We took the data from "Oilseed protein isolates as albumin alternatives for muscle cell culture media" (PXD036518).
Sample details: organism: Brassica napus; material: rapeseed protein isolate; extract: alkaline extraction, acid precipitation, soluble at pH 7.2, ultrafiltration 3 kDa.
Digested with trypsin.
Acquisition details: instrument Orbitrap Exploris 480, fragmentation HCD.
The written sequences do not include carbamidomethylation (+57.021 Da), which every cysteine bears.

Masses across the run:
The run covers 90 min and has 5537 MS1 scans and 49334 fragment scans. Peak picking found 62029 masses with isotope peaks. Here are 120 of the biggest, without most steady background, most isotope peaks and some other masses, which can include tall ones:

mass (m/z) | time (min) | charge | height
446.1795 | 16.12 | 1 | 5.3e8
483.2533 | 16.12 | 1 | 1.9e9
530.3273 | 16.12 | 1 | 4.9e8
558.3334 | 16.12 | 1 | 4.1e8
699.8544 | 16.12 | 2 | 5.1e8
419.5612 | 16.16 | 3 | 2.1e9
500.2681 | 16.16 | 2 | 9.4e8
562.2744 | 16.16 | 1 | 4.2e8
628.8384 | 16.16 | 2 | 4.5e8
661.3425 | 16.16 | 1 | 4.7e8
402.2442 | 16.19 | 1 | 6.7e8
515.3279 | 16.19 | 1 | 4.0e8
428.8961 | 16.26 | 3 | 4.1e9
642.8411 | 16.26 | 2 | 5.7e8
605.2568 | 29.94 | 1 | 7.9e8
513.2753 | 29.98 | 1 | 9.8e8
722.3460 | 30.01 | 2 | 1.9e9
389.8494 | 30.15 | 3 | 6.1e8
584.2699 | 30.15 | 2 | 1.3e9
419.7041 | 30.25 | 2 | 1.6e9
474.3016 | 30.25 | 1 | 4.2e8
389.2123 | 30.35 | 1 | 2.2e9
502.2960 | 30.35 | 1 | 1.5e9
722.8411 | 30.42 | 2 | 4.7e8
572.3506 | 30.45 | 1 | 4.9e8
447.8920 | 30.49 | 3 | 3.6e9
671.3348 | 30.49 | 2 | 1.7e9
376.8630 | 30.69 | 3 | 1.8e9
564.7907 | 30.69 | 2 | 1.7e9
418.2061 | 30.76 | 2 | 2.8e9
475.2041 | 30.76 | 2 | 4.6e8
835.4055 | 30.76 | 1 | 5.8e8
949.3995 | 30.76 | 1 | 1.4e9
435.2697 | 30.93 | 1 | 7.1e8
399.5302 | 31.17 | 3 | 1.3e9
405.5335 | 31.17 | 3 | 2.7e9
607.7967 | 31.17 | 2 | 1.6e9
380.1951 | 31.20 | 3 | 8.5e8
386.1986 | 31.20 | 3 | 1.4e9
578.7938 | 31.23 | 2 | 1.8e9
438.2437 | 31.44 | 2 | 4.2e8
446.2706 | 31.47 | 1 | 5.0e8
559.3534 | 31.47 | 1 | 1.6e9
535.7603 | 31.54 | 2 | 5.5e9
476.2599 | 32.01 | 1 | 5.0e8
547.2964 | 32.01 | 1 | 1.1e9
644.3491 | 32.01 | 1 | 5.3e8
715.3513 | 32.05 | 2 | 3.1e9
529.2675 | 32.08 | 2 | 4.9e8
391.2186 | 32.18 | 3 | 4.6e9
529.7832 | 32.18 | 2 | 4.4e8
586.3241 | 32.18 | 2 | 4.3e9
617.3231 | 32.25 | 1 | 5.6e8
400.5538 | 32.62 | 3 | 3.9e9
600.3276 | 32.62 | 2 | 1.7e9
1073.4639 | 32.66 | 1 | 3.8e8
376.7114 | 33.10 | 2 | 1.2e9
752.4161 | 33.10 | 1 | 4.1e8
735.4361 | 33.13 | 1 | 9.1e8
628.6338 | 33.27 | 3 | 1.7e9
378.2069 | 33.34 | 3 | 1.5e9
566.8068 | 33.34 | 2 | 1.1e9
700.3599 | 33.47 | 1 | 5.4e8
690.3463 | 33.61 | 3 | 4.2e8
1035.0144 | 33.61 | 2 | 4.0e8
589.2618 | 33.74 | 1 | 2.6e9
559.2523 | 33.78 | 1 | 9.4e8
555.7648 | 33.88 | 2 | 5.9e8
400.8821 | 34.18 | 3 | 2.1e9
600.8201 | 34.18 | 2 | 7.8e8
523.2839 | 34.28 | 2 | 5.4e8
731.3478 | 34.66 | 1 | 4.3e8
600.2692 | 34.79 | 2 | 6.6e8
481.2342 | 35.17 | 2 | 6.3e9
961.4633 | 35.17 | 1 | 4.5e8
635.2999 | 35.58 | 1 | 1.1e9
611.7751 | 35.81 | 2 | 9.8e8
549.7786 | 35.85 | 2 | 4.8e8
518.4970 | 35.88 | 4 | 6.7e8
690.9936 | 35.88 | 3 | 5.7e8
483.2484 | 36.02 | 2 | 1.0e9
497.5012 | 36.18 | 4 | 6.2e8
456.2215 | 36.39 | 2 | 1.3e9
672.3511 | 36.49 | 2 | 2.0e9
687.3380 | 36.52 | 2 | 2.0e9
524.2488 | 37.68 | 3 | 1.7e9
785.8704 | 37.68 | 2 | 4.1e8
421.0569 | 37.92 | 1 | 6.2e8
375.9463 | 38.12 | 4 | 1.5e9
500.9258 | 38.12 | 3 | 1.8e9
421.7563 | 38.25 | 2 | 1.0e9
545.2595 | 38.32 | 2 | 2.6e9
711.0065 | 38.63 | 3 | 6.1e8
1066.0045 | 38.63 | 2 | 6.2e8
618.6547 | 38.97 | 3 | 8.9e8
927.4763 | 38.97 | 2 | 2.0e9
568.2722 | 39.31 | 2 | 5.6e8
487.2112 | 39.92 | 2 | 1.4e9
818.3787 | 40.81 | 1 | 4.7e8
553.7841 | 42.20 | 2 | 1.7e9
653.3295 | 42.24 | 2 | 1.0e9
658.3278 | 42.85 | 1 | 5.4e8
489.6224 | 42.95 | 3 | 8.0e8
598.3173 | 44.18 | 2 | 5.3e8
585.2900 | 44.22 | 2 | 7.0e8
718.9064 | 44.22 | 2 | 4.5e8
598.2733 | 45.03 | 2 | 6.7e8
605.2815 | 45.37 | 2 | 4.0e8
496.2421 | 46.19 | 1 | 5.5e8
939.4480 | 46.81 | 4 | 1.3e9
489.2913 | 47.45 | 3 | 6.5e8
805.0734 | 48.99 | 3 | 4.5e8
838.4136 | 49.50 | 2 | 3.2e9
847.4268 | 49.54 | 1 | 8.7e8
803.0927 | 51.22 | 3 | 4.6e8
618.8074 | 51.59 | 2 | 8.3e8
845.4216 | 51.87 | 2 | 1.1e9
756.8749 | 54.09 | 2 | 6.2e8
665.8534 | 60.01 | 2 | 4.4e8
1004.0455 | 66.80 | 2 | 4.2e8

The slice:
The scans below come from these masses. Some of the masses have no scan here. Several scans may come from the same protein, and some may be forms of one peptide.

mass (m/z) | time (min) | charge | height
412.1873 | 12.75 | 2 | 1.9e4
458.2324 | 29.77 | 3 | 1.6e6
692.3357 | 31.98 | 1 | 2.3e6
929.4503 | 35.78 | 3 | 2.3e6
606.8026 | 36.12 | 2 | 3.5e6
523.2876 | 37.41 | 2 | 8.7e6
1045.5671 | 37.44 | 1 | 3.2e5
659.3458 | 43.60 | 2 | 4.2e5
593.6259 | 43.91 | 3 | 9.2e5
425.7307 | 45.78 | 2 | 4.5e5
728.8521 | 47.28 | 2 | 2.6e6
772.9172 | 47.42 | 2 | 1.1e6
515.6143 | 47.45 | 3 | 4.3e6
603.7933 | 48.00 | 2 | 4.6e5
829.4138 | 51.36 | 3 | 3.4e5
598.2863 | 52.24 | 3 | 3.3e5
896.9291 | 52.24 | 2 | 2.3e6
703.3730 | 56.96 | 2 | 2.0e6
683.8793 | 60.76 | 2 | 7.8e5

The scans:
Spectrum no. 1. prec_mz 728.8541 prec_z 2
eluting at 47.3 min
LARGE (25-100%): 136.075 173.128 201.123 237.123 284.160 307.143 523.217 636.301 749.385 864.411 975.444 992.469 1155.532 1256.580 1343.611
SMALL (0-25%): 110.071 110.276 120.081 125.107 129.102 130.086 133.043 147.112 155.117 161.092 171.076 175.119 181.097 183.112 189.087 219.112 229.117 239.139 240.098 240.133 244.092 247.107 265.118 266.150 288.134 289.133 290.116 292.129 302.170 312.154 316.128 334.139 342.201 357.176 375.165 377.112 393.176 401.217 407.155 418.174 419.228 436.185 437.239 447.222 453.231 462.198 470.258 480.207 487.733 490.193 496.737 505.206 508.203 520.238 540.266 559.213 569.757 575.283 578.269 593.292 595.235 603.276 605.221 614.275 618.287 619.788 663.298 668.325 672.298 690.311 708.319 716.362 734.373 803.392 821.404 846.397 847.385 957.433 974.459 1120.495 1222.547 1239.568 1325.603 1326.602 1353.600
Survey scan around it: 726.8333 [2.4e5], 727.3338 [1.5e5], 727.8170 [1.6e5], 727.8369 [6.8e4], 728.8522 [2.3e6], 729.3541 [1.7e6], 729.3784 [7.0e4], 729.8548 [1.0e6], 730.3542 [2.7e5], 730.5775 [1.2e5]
Putative peptide: LSTYQDILSECK (secure, 99%)
Protein: Uncharacterized GPI-anchored protein At5g19230-like domain-containing protein (HID58_013493, A0ABQ8E420)
Interpreted peaks: {"y7": 864.411, "y4": 523.217, "y8": 992.469, "y5": 636.301, "b3-H2O": 284.160, "y2": 307.143, "y9": 1155.532, "int. TY-CO": 237.123, "immonium Y": 136.075, "y8-NH3": 975.444, "y6": 749.385, "a2": 173.128, "y10": 1256.580, "b2": 201.123, "y11": 1343.611, "y3": 436.185, "int. YQ": 292.129, "y3-H2O": 418.174, "y1": 147.112, "int. TY": 265.118, "int. YQD": 407.155, "b2-H2O": 183.112, "int. TYQD": 508.203, "int. QD": 244.092, "y1-H2O": 129.102, "y8-H2O": 974.459, "immonium C(cam)": 133.043, "y10-H2O^2": 619.788, "b6": 708.319, "int. LSEC": 490.193, "int. QDI": 357.176, "b3": 302.170, "y8-H2O^2": 487.733, "int. TY-H2O": 247.107, "y2-H2O": 289.133, "int. TYQ": 393.176, "b4-H2O": 447.222, "y1-NH3": 130.086, "b6-H2O": 690.311, "int. ST-H2O": 171.076, "int. ST": 189.087, "b7": 821.404, "b5": 593.292, "int. TYQ-H2O": 375.165, "y4-H2O": 505.206, "y9-NH3^2": 569.757, "int. YQDI": 520.238, "y7-H2O": 846.397, "int. SEC": 377.112, "y2-NH3": 290.116, "int. ST-CO": 161.092, "int. DIL": 342.201, "int. DI": 229.117, "y11-H2O M+1": 1326.602, "y9^2": 578.269, "y5-H2O": 618.287, "b7-H2O": 803.392, "y11-H2O^2": 663.298, "y8^2": 496.737, "y7-NH3": 847.385, "b5-H2O": 575.283, "y11-H2O": 1325.603, "int. STYQ": 480.207, "int. QDIL": 470.258}

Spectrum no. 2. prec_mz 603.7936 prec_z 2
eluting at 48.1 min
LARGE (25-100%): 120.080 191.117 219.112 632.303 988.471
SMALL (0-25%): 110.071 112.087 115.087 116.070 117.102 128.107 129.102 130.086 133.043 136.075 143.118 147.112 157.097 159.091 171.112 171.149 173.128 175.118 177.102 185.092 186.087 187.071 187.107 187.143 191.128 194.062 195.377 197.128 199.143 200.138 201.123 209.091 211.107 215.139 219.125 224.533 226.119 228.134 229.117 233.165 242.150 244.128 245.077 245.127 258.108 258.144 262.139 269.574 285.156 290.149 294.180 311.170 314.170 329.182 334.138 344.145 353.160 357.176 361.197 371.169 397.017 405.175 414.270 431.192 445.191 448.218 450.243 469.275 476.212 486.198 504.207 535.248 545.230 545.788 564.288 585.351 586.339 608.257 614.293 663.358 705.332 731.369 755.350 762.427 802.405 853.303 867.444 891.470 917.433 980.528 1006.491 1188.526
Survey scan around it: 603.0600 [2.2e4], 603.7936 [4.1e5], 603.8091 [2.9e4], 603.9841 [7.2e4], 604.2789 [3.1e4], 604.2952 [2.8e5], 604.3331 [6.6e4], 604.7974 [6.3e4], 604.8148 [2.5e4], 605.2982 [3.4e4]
Putative peptide: AFADAVPSWDK (secure, 99%)
Protein: Triosephosphate isomerase, chloroplastic (HID58_036222, A0ABQ8C743)
Interpreted peaks: {"y5": 632.303, "a2": 191.117, "immonium F": 120.080, "b2": 219.112, "y9": 988.471, "y8": 917.433, "int. ADA": 258.108, "y7": 802.405, "int. PSWD": 486.198, "y6": 731.369, "y1": 147.112, "y3": 448.218, "int. AV-CO": 143.118, "y1-H2O": 129.102, "immonium W": 159.091, "b4": 405.175, "y5-H2O": 614.293, "int. AV": 171.112, "b3": 290.149, "int. FAD": 334.138, "int. ADAV": 357.176, "int. PSW-H2O": 353.160, "y2": 262.139, "int. AD": 187.071, "y4": 535.248, "int. PSW": 371.169, "y2-H2O": 244.128, "int. PS": 185.092, "b5": 476.212, "y1-NH3": 130.086, "y3-NH3": 431.192, "int. VP": 197.128, "int. PS-CO": 157.097}

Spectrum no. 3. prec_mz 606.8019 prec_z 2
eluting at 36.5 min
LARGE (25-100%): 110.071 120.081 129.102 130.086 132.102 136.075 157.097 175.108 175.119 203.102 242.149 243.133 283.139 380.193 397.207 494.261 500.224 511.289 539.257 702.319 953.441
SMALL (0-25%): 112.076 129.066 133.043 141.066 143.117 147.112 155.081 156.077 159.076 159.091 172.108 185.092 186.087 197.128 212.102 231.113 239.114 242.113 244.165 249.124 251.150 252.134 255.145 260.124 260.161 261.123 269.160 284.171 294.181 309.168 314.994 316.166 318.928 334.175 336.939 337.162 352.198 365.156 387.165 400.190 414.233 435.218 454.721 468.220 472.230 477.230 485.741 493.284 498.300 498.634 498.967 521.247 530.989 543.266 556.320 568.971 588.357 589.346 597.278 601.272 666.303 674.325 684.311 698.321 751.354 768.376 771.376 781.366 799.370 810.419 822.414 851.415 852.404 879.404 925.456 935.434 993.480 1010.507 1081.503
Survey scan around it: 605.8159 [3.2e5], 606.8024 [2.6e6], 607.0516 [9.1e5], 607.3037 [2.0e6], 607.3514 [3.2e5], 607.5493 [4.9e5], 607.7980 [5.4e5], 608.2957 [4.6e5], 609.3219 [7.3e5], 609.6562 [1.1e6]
Putative peptide: TTGAAHYPPGQI (secure, 98%)
Protein: Uncharacterized protein (HID58_017597, A0ABQ8DAE3)
Interpreted peaks: {"y5": 511.289, "a2": 175.108, "b7": 702.319, "immonium H": 110.071, "b2": 203.102, "y5-NH3": 494.261, "y2-H2O": 242.149, "b6": 539.257, "y1": 132.102, "int. PPGQ": 380.193, "immonium Y": 136.075, "y4-NH3": 397.207, "int. PGQ": 283.139, "y2-NH3": 243.133, "b10": 953.441, "a7": 674.325, "y4": 414.233, "b8": 799.370, "y10": 1010.507, "b3-H2O": 242.113, "b11": 1081.503, "b2-H2O": 185.092, "int. GQ": 186.087, "b6-H2O": 521.247, "b7-H2O": 684.311, "int. GA": 129.066, "int. GAAH": 337.162, "int. TG": 159.076, "y2": 260.161, "b8^2": 400.190, "y10-NH3": 993.480, "b10-H2O^2": 468.220, "int. PG": 155.081, "a8": 771.376, "b3": 260.124, "b8-H2O": 781.366, "b6-H2O^2": 261.123, "b10^2": 477.230, "int. PPG": 252.134, "int. TG-H2O": 141.066, "a10": 925.456, "b10-H2O": 935.434}

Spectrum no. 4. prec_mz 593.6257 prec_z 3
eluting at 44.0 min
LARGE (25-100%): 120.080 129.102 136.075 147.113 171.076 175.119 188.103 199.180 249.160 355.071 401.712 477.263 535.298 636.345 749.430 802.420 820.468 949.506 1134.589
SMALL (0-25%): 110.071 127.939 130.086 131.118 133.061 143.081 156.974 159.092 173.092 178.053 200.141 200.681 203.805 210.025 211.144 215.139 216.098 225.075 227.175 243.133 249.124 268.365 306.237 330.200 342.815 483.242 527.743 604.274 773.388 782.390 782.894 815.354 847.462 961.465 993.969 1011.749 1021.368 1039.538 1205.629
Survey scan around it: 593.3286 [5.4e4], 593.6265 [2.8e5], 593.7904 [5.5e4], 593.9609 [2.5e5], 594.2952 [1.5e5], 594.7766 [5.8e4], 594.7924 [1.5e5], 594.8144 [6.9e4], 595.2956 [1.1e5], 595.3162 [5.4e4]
Putative peptide: NTDDKAGQEALTNVFR (secure, 99%)
Protein: Succinate dehydrogenase subunit 5, mitochondrial (HID58_079600, A0ABQ7Y2G7)
Interpreted peaks: {"y5": 636.345, "y6": 749.430, "immonium F": 120.080, "y4": 535.298, "y7": 820.468, "y1": 175.119, "a2": 188.103, "y8": 949.506, "y10": 1134.589, "b2": 216.098, "y11": 1205.629, "y14^2 M+1": 782.894, "y14-H2O^2": 773.388, "y14^2": 782.390}

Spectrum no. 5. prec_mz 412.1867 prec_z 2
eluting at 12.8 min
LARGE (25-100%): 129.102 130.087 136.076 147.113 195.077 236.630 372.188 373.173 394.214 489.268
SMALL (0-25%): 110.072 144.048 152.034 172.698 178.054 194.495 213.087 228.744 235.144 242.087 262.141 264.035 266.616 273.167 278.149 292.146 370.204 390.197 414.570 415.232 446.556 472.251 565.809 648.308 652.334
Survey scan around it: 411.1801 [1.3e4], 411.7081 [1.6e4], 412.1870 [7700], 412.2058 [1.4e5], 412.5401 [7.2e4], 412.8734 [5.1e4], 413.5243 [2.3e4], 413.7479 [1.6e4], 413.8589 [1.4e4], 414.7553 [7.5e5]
Putative peptide: unidentified

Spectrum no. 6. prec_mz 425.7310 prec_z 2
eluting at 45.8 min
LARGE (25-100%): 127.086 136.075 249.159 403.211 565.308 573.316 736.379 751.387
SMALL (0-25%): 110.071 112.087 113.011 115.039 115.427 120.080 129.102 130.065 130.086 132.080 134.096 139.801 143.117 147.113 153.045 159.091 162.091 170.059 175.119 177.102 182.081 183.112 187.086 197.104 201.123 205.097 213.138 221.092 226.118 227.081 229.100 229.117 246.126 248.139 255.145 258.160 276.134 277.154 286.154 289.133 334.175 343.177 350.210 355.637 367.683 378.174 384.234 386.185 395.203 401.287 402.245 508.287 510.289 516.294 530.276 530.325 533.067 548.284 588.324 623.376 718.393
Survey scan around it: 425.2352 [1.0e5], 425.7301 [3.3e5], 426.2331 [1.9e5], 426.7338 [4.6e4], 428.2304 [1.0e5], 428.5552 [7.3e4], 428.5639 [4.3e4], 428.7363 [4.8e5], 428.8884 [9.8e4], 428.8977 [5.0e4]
Putative peptide: VWGIGRY (favoured, 75%)
Protein: Small ribosomal subunit protein RACK1 (GB1, Q39336), if the peptide is right
Interpreted peaks: {"y5": 565.308, "immonium Y": 136.075, "y6": 751.387, "a2": 258.160, "immonium W": 159.091, "y6-NH3^2": 367.683, "y3": 395.203, "b2": 286.154, "y4": 508.287, "b3": 343.177, "int. GIGR": 384.234, "y5-NH3": 548.284, "y3-NH3": 378.174, "y1": 182.081, "immonium R-NH3": 112.087}

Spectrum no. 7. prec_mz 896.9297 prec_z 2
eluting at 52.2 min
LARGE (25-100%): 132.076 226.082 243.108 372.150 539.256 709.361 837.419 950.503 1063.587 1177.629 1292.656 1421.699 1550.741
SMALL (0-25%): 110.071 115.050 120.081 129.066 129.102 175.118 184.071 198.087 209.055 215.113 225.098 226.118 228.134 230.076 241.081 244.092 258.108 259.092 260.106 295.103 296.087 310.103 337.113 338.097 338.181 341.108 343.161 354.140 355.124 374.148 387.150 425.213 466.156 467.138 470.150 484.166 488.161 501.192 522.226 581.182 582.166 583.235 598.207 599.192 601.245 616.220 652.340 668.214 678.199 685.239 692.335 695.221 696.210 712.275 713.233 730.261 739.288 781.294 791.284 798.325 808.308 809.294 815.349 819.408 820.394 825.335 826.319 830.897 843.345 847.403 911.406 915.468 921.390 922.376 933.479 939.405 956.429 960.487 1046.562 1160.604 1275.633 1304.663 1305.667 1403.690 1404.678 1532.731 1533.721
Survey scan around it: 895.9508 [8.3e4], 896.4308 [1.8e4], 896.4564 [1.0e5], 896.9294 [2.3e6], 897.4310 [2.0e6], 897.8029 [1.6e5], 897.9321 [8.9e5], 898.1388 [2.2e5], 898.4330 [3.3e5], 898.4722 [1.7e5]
Putative peptide: NQEEDNLLQGLNSYR (secure, 99%)
Protein: Uncharacterized GPI-anchored protein At5g19230-like domain-containing protein (HID58_013493, A0ABQ8E420)
Interpreted peaks: {"y8": 950.503, "y7": 837.419, "y6": 709.361, "b2": 243.108, "y13": 1550.741, "y12": 1421.699, "y11": 1292.656, "y4": 539.256, "y10": 1177.629, "b2-NH3": 226.082, "y9": 1063.587, "b3": 372.150, "y1": 175.118, "y3": 425.213, "y7-NH3": 820.394, "b7": 843.345, "b7-NH3": 826.319, "y5": 652.340, "b3-NH3": 355.124, "y13-NH3": 1533.721, "y2": 338.181, "b6-NH3": 713.233, "y13-H2O": 1532.731, "b5": 616.220, "y12-NH3": 1404.678, "y8-NH3": 933.479, "b4": 501.192, "b6": 730.261, "y11-NH3": 1275.633, "y12-H2O": 1403.690, "b4-NH3": 484.166, "b8-NH3": 939.405, "b5-NH3": 599.192, "y7-H2O": 819.408, "y6-NH3": 692.335, "int. EE-H2O": 241.081, "y10-NH3": 1160.604, "b8": 956.429, "b7-H2O": 825.335, "int. QE": 258.108, "a2": 215.113, "y4-NH3": 522.226, "y14-H2O^2": 830.897, "a7": 815.349, "int. QEE": 387.150, "y9-NH3": 1046.562, "int. DNL": 343.161, "int. EE": 259.092, "int. NL": 228.134, "b5-H2O": 598.207, "int. DN": 230.076, "b3-H2O": 354.140, "int. EEDN": 488.161, "b2-H2O": 225.098}

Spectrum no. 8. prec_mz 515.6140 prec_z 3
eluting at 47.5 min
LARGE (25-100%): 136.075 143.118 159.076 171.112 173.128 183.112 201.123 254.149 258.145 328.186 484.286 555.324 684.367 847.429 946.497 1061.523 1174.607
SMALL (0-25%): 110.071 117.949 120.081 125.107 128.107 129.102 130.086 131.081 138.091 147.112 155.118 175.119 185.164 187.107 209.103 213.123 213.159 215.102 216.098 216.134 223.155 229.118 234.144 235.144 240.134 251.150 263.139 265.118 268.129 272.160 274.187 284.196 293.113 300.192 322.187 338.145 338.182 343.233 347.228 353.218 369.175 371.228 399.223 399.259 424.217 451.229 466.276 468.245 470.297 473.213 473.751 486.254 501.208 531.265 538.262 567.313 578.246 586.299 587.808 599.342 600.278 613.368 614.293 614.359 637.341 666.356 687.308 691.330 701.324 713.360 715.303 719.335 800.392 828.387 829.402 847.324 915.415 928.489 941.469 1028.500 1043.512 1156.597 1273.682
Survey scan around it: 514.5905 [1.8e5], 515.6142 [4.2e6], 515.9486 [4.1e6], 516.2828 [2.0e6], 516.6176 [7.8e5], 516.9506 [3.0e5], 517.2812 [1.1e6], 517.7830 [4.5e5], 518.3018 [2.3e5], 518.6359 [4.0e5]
Putative peptide: LSAVLDVYEAHLSK (secure, 99%)
Protein: glutathione transferase (HID58_009588, A0ABQ8DT02)
Interpreted peaks: {"y7": 847.429, "y9": 1061.523, "a2": 173.128, "int. AV-CO": 143.118, "b2": 201.123, "int. SAV": 258.145, "y6": 684.367, "immonium Y": 136.075, "y10": 1174.607, "b2-H2O": 183.112, "b3-H2O": 254.149, "y8": 946.497, "int. AV": 171.112, "int. SA": 159.076, "y5": 555.324, "int. VLD": 328.186, "y4": 484.286, "int. LD": 229.118, "int. VL-CO": 185.164, "int. DV-CO": 187.107, "int. SA-CO": 131.081, "y3": 347.228, "y2": 234.144, "immonium H": 110.071, "y10^2": 587.808, "int. VL": 213.159, "int. HL": 251.150, "y8^2": 473.751, "b3": 272.160, "int. EAH": 338.145, "y7^2": 424.217, "int. YEAH": 501.208, "int. AVLD": 399.223, "a4": 343.233, "b4": 371.228, "y1": 147.112, "y1-H2O": 129.102, "y9^2": 531.265, "int. AHL": 322.187, "int. SAV-H2O": 240.134, "y6-H2O": 666.356, "y9-H2O": 1043.512, "int. VY-CO": 235.144, "y1-NH3": 130.086, "int. YE": 293.113, "int. EAHL": 451.229, "int. AH": 209.103, "int. DV": 215.102, "y11^2": 637.341, "y11": 1273.682, "int. AVL": 284.196, "int. VY": 263.139, "int. HL-CO": 223.155, "y8-H2O": 928.489, "b4-H2O": 353.218, "int. YE-CO": 265.118, "int. HLS": 338.182, "y4-H2O": 466.276, "y2-H2O": 216.134, "y10-H2O": 1156.597, "b6": 599.342}

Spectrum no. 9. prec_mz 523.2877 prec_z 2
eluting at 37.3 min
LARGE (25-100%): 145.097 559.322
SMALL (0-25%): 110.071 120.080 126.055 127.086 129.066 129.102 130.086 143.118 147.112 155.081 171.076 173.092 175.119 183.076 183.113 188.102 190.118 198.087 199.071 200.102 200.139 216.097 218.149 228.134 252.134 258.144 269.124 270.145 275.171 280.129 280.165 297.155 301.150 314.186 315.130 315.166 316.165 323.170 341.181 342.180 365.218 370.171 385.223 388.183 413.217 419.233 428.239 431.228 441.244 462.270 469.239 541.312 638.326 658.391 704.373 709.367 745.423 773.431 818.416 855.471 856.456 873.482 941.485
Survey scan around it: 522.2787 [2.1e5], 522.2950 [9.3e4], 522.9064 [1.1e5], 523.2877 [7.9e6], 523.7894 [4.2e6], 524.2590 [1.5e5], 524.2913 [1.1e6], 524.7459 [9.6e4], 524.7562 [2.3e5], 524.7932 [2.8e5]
Putative peptide: TAQSVPPFAK (secure, 99%)
Protein: Uncharacterized GPI-anchored protein At5g19230-like domain-containing protein (HID58_013493, A0ABQ8E420)
Interpreted peaks: {"y5": 559.322, "a2": 145.097, "y7": 745.423, "b2": 173.092, "y8-H2O^2": 428.239, "y4": 462.270, "y6": 658.391, "y8-NH3": 856.456, "y5^2": 280.165, "int. PPFA": 413.217, "y8": 873.482, "int. QS-H2O": 198.087, "b4-H2O": 370.171, "y2-H2O": 200.139, "int. PPF": 342.180, "y1": 147.112, "y2": 218.149, "b3": 301.150, "y1-H2O": 129.102, "int. QSV-H2O": 297.155, "int. QS": 216.097, "immonium F": 120.080, "int. AQ": 200.102, "b4": 388.183, "y3": 365.218, "int. QS-CO": 188.102, "int. QSV": 315.166, "b5-H2O": 469.239, "y8-H2O": 855.471, "int. PFA": 316.165, "y1-NH3": 130.086, "b2-H2O": 155.081}

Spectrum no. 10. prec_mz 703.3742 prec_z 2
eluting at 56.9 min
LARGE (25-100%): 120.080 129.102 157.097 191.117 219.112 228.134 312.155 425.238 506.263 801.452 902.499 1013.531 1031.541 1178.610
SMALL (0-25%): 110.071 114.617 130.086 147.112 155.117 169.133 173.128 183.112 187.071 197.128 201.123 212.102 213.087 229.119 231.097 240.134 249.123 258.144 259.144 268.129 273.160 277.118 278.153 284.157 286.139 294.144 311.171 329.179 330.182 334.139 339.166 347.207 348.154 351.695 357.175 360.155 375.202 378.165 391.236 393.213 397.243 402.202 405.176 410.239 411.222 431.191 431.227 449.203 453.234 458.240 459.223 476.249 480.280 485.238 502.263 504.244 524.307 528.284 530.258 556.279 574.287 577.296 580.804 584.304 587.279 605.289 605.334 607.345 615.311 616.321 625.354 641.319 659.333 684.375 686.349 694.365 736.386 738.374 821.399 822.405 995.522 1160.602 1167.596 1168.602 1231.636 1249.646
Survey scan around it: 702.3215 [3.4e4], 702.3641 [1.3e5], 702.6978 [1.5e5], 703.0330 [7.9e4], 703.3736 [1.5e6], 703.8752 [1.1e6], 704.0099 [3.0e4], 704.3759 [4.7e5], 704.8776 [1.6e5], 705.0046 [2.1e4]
Putative peptide: GVAFETVPVDLMK (secure, 99%)
Protein: glutathione transferase (HID58_009588, A0ABQ8DT02)
Interpreted peaks: {"b2": 157.097, "a2": 129.102, "y8": 902.499, "b3": 228.134, "y9": 1031.541, "immonium F": 120.080, "int. AF-CO": 191.117, "int. PVD": 312.155, "y7": 801.452, "int. PVDL": 425.238, "int. AF": 219.112, "y10": 1178.610, "y4": 506.263, "y9-H2O": 1013.531, "int. FE": 277.118, "int. PVDLM": 556.279, "int. TV-H2O": 183.112, "int. FE-CO": 249.123, "y3": 391.236, "int. DLM": 360.155, "y11": 1249.646, "y2": 278.153, "int. TVPV": 397.243, "y1": 147.112, "a4": 347.207, "int. FET": 378.165, "int. VDLM": 459.223, "int. AFE": 348.154, "y6^2": 351.695, "a5": 476.249, "b6-H2O": 587.279, "y6-H2O": 684.375, "int. VP-CO": 169.133, "b7-H2O": 686.349, "int. ET-H2O": 213.087, "int. AFET": 449.203, "int. VP": 197.128, "b4": 375.202, "y1-NH3": 130.086, "y10-H2O^2": 580.804, "b6": 605.289, "b5": 504.244, "y5": 605.334, "y10-H2O": 1160.602, "int. TV-CO": 173.128, "int. TV": 201.123, "precursor-H2O^2": 694.365, "y11-H2O^2": 616.321, "int. VPVD": 411.222, "y11-H2O": 1231.636, "int. ET": 231.097, "int. DL": 229.119, "a6": 577.296}

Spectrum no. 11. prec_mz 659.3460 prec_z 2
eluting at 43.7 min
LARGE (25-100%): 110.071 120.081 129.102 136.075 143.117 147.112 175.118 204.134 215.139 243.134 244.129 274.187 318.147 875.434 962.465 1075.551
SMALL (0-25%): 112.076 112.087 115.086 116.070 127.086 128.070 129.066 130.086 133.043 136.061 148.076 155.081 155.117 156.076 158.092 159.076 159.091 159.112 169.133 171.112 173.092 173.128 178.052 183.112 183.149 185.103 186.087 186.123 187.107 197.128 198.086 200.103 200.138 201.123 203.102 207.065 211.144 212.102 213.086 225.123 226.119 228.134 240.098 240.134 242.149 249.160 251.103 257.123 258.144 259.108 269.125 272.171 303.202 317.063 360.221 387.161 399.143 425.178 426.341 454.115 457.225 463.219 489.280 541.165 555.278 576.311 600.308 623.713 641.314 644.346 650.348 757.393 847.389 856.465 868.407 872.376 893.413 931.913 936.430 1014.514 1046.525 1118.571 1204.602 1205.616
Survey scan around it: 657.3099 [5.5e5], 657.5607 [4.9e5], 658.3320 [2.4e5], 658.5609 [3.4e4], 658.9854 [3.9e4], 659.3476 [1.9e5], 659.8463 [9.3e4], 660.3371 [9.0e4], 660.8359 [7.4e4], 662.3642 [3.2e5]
Putative peptide: IEISGQNSWVGK (secure, 99%)
Protein: Triosephosphate isomerase, chloroplastic (HID58_036222, A0ABQ8C743)
Interpreted peaks: {"b2": 243.134, "a2": 215.139, "y9": 962.465, "y1-H2O": 129.102, "y2": 204.134, "y1": 147.112, "y10": 1075.551, "y8": 875.434, "y1-NH3": 130.086, "y2-NH3": 187.107, "immonium W": 159.091, "y3": 303.202, "y4": 489.280, "int. ISG": 258.144, "y11 M+1": 1205.616, "int. ISG-H2O": 240.134, "int. SGQN": 387.161, "y2-H2O": 186.123, "y11": 1204.602, "y5": 576.311, "b2-H2O": 225.123}

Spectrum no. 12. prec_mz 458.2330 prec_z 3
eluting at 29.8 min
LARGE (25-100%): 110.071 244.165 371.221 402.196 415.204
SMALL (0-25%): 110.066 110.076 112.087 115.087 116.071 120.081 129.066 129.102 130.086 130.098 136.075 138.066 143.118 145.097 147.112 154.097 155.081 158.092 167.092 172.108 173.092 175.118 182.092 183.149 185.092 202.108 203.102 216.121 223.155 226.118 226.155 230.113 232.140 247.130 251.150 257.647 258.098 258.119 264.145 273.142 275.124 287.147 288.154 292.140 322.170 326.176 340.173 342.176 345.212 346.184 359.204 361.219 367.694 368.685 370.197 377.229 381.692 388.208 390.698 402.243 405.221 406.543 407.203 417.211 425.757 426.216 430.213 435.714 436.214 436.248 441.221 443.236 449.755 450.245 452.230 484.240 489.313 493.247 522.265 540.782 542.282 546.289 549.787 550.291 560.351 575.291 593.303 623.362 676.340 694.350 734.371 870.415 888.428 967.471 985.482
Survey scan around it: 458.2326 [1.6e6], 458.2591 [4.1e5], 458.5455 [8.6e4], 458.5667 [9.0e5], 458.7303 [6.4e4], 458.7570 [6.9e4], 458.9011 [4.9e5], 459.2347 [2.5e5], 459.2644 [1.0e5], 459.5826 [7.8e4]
Putative peptide: HHLPGHTAYPSR (secure, 99%)
Protein: Uncharacterized protein (HID58_017597, A0ABQ8DAE3)
Interpreted peaks: {"immonium H": 110.071, "y1": 175.118, "y6": 694.350, "b2": 275.124, "y5": 593.303, "y3": 359.204, "y4": 522.265, "y9": 985.482, "y9-H2O^2": 484.240, "y7-H2O^2": 407.203, "b3-H2O": 370.197, "immonium Y": 136.075, "b5": 542.282, "y9^2": 493.247, "y3-NH3": 342.176, "precursor-H2O^3": 452.230, "y9-H2O": 967.471, "y1-NH3": 158.092, "b7-H2O^2": 381.692, "b6^2": 340.173, "b3": 388.208, "b8-H2O^2": 417.211, "immonium R-NH3": 112.087, "y8": 888.428, "b2^2": 138.066, "b7^2": 390.698, "y10^2 M+1": 550.291, "y10-H2O^2": 540.782, "int. PGH": 292.140, "y10^2": 549.787, "y8-H2O^2 M+1": 436.214, "int. HLPG": 405.221, "a2": 247.130, "y8-H2O^2": 435.714, "y6-H2O": 676.340, "y8-H2O": 870.415, "b8^2": 426.216, "y5-H2O": 575.291}

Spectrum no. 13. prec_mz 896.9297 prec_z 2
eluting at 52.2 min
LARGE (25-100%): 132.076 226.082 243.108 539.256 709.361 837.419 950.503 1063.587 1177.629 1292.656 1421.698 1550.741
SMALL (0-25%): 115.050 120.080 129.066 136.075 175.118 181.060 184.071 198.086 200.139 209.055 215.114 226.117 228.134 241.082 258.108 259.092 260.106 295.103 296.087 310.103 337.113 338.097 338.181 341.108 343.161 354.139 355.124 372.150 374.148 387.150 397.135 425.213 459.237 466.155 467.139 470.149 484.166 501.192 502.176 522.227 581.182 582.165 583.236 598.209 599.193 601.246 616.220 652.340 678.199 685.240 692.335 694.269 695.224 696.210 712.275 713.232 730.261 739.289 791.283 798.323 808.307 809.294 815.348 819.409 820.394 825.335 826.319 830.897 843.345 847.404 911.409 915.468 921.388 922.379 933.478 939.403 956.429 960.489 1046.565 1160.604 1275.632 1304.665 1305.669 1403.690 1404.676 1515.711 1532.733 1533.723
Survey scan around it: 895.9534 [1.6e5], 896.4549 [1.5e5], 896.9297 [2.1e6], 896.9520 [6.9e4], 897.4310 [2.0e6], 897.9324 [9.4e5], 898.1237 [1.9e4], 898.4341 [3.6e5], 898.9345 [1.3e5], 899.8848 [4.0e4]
The same precursor as scan 7 and at about the same time. Recurring here: that scan's y6, y7, y8, y9, y10, y11, y12 and y13.
Putative peptide: NQEEDNLLQGLNSYR (secure, 99%)
Protein: Uncharacterized GPI-anchored protein At5g19230-like domain-containing protein (HID58_013493, A0ABQ8E420)
Interpreted peaks: {"y8": 950.503, "y6": 709.361, "y7": 837.419, "b2": 243.108, "y13": 1550.741, "y12": 1421.698, "y11": 1292.656, "y10": 1177.629, "y4": 539.256, "b2-NH3": 226.082, "y9": 1063.587, "b3": 372.150, "y3": 425.213, "b7": 843.345, "y7-NH3": 820.394, "y1": 175.118, "b7-NH3": 826.319, "y13-NH3": 1533.723, "y5": 652.340, "y2": 338.181, "b3-NH3": 355.124, "b6-NH3": 713.232, "y12-NH3": 1404.676, "b5": 616.220, "y8-NH3": 933.478, "y13-H2O": 1532.733, "b4": 501.192, "b6": 730.261, "b4-NH3": 484.166, "b5-NH3": 599.193, "y11-NH3": 1275.632, "y12-H2O": 1403.690, "y6-NH3": 692.335, "b8-NH3": 939.403, "y7-H2O": 819.409, "y10-NH3": 1160.604, "y4-NH3": 522.227, "int. EE-H2O": 241.082, "b8": 956.429, "a2": 215.114, "b7-H2O": 825.335, "int. QE": 258.108, "int. NL-CO": 200.139, "int. QEE": 387.150, "y14-H2O^2": 830.897, "b5-H2O": 598.209, "int. EE": 259.092, "a7": 815.348, "int. NL": 228.134, "int. QEED": 502.176, "int. DNL": 343.161, "y9-NH3": 1046.565, "immonium Y": 136.075, "b3-H2O": 354.139}

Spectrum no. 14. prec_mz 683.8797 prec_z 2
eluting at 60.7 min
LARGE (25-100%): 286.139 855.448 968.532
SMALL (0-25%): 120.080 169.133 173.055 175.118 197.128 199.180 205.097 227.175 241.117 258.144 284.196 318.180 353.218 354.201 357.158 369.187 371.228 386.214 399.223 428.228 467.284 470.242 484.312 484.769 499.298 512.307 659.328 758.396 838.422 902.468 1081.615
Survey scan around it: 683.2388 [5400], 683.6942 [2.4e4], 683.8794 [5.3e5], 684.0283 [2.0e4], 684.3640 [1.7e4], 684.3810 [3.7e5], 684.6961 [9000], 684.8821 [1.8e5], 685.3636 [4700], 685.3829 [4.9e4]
Putative peptide: DGLILPVCIPNR (secure, 99%)
Protein: Uncharacterized GPI-anchored protein At5g19230-like domain-containing protein (HID58_013493, A0ABQ8E420)
Interpreted peaks: {"y7": 855.448, "b3": 286.139, "y8": 968.532, "b4": 399.223, "y7^2": 428.228, "a3": 258.144, "y9": 1081.615, "y5": 659.328, "y3": 386.214, "a4": 371.228, "y8^2": 484.769, "y6": 758.396, "int. PVC": 357.158, "y3-NH3": 369.187, "a5": 484.312, "int. PV-CO": 169.133, "int. LI-CO": 199.180, "int. LPVC": 470.242, "y7-NH3": 838.422, "y4": 499.298, "int. LI": 227.175, "b2": 173.055, "y1": 175.118, "int. PV": 197.128, "b5": 512.307, "int. GLI": 284.196}

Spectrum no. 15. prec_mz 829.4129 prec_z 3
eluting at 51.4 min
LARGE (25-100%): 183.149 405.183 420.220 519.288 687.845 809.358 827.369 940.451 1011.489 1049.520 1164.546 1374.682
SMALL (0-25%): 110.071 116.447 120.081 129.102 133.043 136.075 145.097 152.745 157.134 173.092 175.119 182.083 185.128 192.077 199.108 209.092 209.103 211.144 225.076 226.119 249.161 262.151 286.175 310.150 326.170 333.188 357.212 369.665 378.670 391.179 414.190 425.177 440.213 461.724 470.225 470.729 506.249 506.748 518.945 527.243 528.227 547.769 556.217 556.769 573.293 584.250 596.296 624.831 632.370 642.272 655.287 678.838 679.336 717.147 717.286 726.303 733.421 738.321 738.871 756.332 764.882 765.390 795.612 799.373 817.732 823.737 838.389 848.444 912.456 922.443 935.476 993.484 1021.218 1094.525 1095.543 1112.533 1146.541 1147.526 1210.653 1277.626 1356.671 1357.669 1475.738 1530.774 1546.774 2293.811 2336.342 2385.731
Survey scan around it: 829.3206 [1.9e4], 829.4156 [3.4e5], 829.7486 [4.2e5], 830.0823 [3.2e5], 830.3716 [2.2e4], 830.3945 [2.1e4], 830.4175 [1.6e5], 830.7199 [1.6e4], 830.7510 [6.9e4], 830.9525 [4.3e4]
Putative peptide: AHTDMVTAIATPIDNSDTIVSASR (secure, 99%)
Protein: Small ribosomal subunit protein RACK1 (GB1, Q39336)
Interpreted peaks: {"y13": 1374.682, "b8": 827.369, "y11": 1164.546, "y13^2": 687.845, "b9": 940.451, "b8-H2O^2": 405.183, "b8-H2O": 809.358, "int. PI-CO": 183.149, "y10": 1049.520, "y4": 420.220, "y5": 519.288, "b10": 1011.489, "b2": 209.103, "b6": 655.287, "y9": 935.476, "y8": 848.444, "b9^2": 470.729, "b7": 756.332, "y7": 733.421, "y12": 1277.626, "b11": 1112.533, "b11-H2O": 1094.525, "int. PID": 326.170, "int. PI": 211.144, "y14": 1475.738, "b7-H2O^2": 369.665, "b8^2": 414.190, "y13-NH3^2": 679.336, "b7-H2O": 738.321, "b5": 556.217, "int. TA": 173.092, "y1": 175.119, "y11-NH3": 1147.526, "y3": 333.188, "y13-NH3": 1357.669, "immonium H": 110.071, "y6": 632.370, "y15": 1546.774, "b7^2": 378.670, "int. PIDN": 440.213, "b4": 425.177, "b10^2 M+1": 506.748, "b9-H2O": 922.443, "a9": 912.456, "b3": 310.150, "b10^2": 506.249, "y2": 262.151, "int. PIDNSD": 642.272, "y13-H2O": 1356.671, "y15-H2O^2 M+1": 765.390, "precursor-NH3^3": 823.737, "b11^2": 556.769, "a8": 799.373, "int. TAIA": 357.212, "int. AI": 185.128, "int. TA-CO": 145.097, "b10-H2O": 993.484, "b12-H2O^2": 596.296, "y15-H2O^2": 764.882, "int. AI-CO": 157.134, "b11-H2O^2": 547.769, "y11-H2O": 1146.541, "int. TAI": 286.175, "y13-H2O^2": 678.838, "int. TP": 199.108, "b9-H2O^2": 461.724, "int. PIDNS": 527.243}

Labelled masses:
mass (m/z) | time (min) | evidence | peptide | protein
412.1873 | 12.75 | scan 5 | unknown | -
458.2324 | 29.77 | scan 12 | HHLPGHTAYPSR | Uncharacterized protein (A0ABQ8DAE3)
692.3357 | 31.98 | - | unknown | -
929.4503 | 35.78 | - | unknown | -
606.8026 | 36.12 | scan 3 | TTGAAHYPPGQI | Uncharacterized protein (A0ABQ8DAE3)
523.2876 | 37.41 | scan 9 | TAQSVPPFAK | Uncharacterized GPI-anchored protein At5g19230-like domain-containing protein (A0ABQ8E420)
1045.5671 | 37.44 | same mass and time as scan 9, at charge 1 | TAQSVPPFAK | Uncharacterized GPI-anchored protein At5g19230-like domain-containing protein (A0ABQ8E420)
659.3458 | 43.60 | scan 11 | IEISGQNSWVGK | Triosephosphate isomerase, chloroplastic (A0ABQ8C743)
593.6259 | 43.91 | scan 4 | NTDDKAGQEALTNVFR | Succinate dehydrogenase subunit 5, mitochondrial (A0ABQ7Y2G7)
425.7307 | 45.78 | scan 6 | VWGIGRY (uncertain) | GB1, if the peptide is right
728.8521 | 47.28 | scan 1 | LSTYQDILSECK | Uncharacterized GPI-anchored protein At5g19230-like domain-containing protein (A0ABQ8E420)
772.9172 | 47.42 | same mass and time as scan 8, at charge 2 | LSAVLDVYEAHLSK | glutathione transferase (A0ABQ8DT02)
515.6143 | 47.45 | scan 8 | LSAVLDVYEAHLSK | glutathione transferase (A0ABQ8DT02)
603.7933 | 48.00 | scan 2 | AFADAVPSWDK | Triosephosphate isomerase, chloroplastic (A0ABQ8C743)
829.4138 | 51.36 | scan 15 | AHTDMVTAIATPIDNSDTIVSASR | GB1
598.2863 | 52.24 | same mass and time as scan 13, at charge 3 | NQEEDNLLQGLNSYR | Uncharacterized GPI-anchored protein At5g19230-like domain-containing protein (A0ABQ8E420)
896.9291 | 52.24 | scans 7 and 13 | NQEEDNLLQGLNSYR | Uncharacterized GPI-anchored protein At5g19230-like domain-containing protein (A0ABQ8E420)
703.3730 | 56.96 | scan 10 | GVAFETVPVDLMK | glutathione transferase (A0ABQ8DT02)
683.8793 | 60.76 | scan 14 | DGLILPVCIPNR | Uncharacterized GPI-anchored protein At5g19230-like domain-containing protein (A0ABQ8E420)

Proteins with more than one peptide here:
- Scans 1, 7, 9, 13 and 14: 4 peptides of Uncharacterized GPI-anchored protein At5g19230-like domain-containing protein (HID58_013493, A0ABQ8E420). These scans cover residues 27-51, 89-100 and 108-119 of its 208 residues.
- Scans 2 and 11: 2 peptides of Triosephosphate isomerase, chloroplastic (HID58_036222, A0ABQ8C743). These scans cover residues 124-135 and 214-224 of its 320 residues.
- Scans 3 and 12: 2 peptides of Uncharacterized protein (HID58_017597, A0ABQ8DAE3). These scans cover residues 75-98 of its 98 residues.
- Scans 8 and 10: 2 peptides of glutathione transferase (HID58_009588, A0ABQ8DT02). These scans cover residues 70-82 and 185-198 of its 456 residues.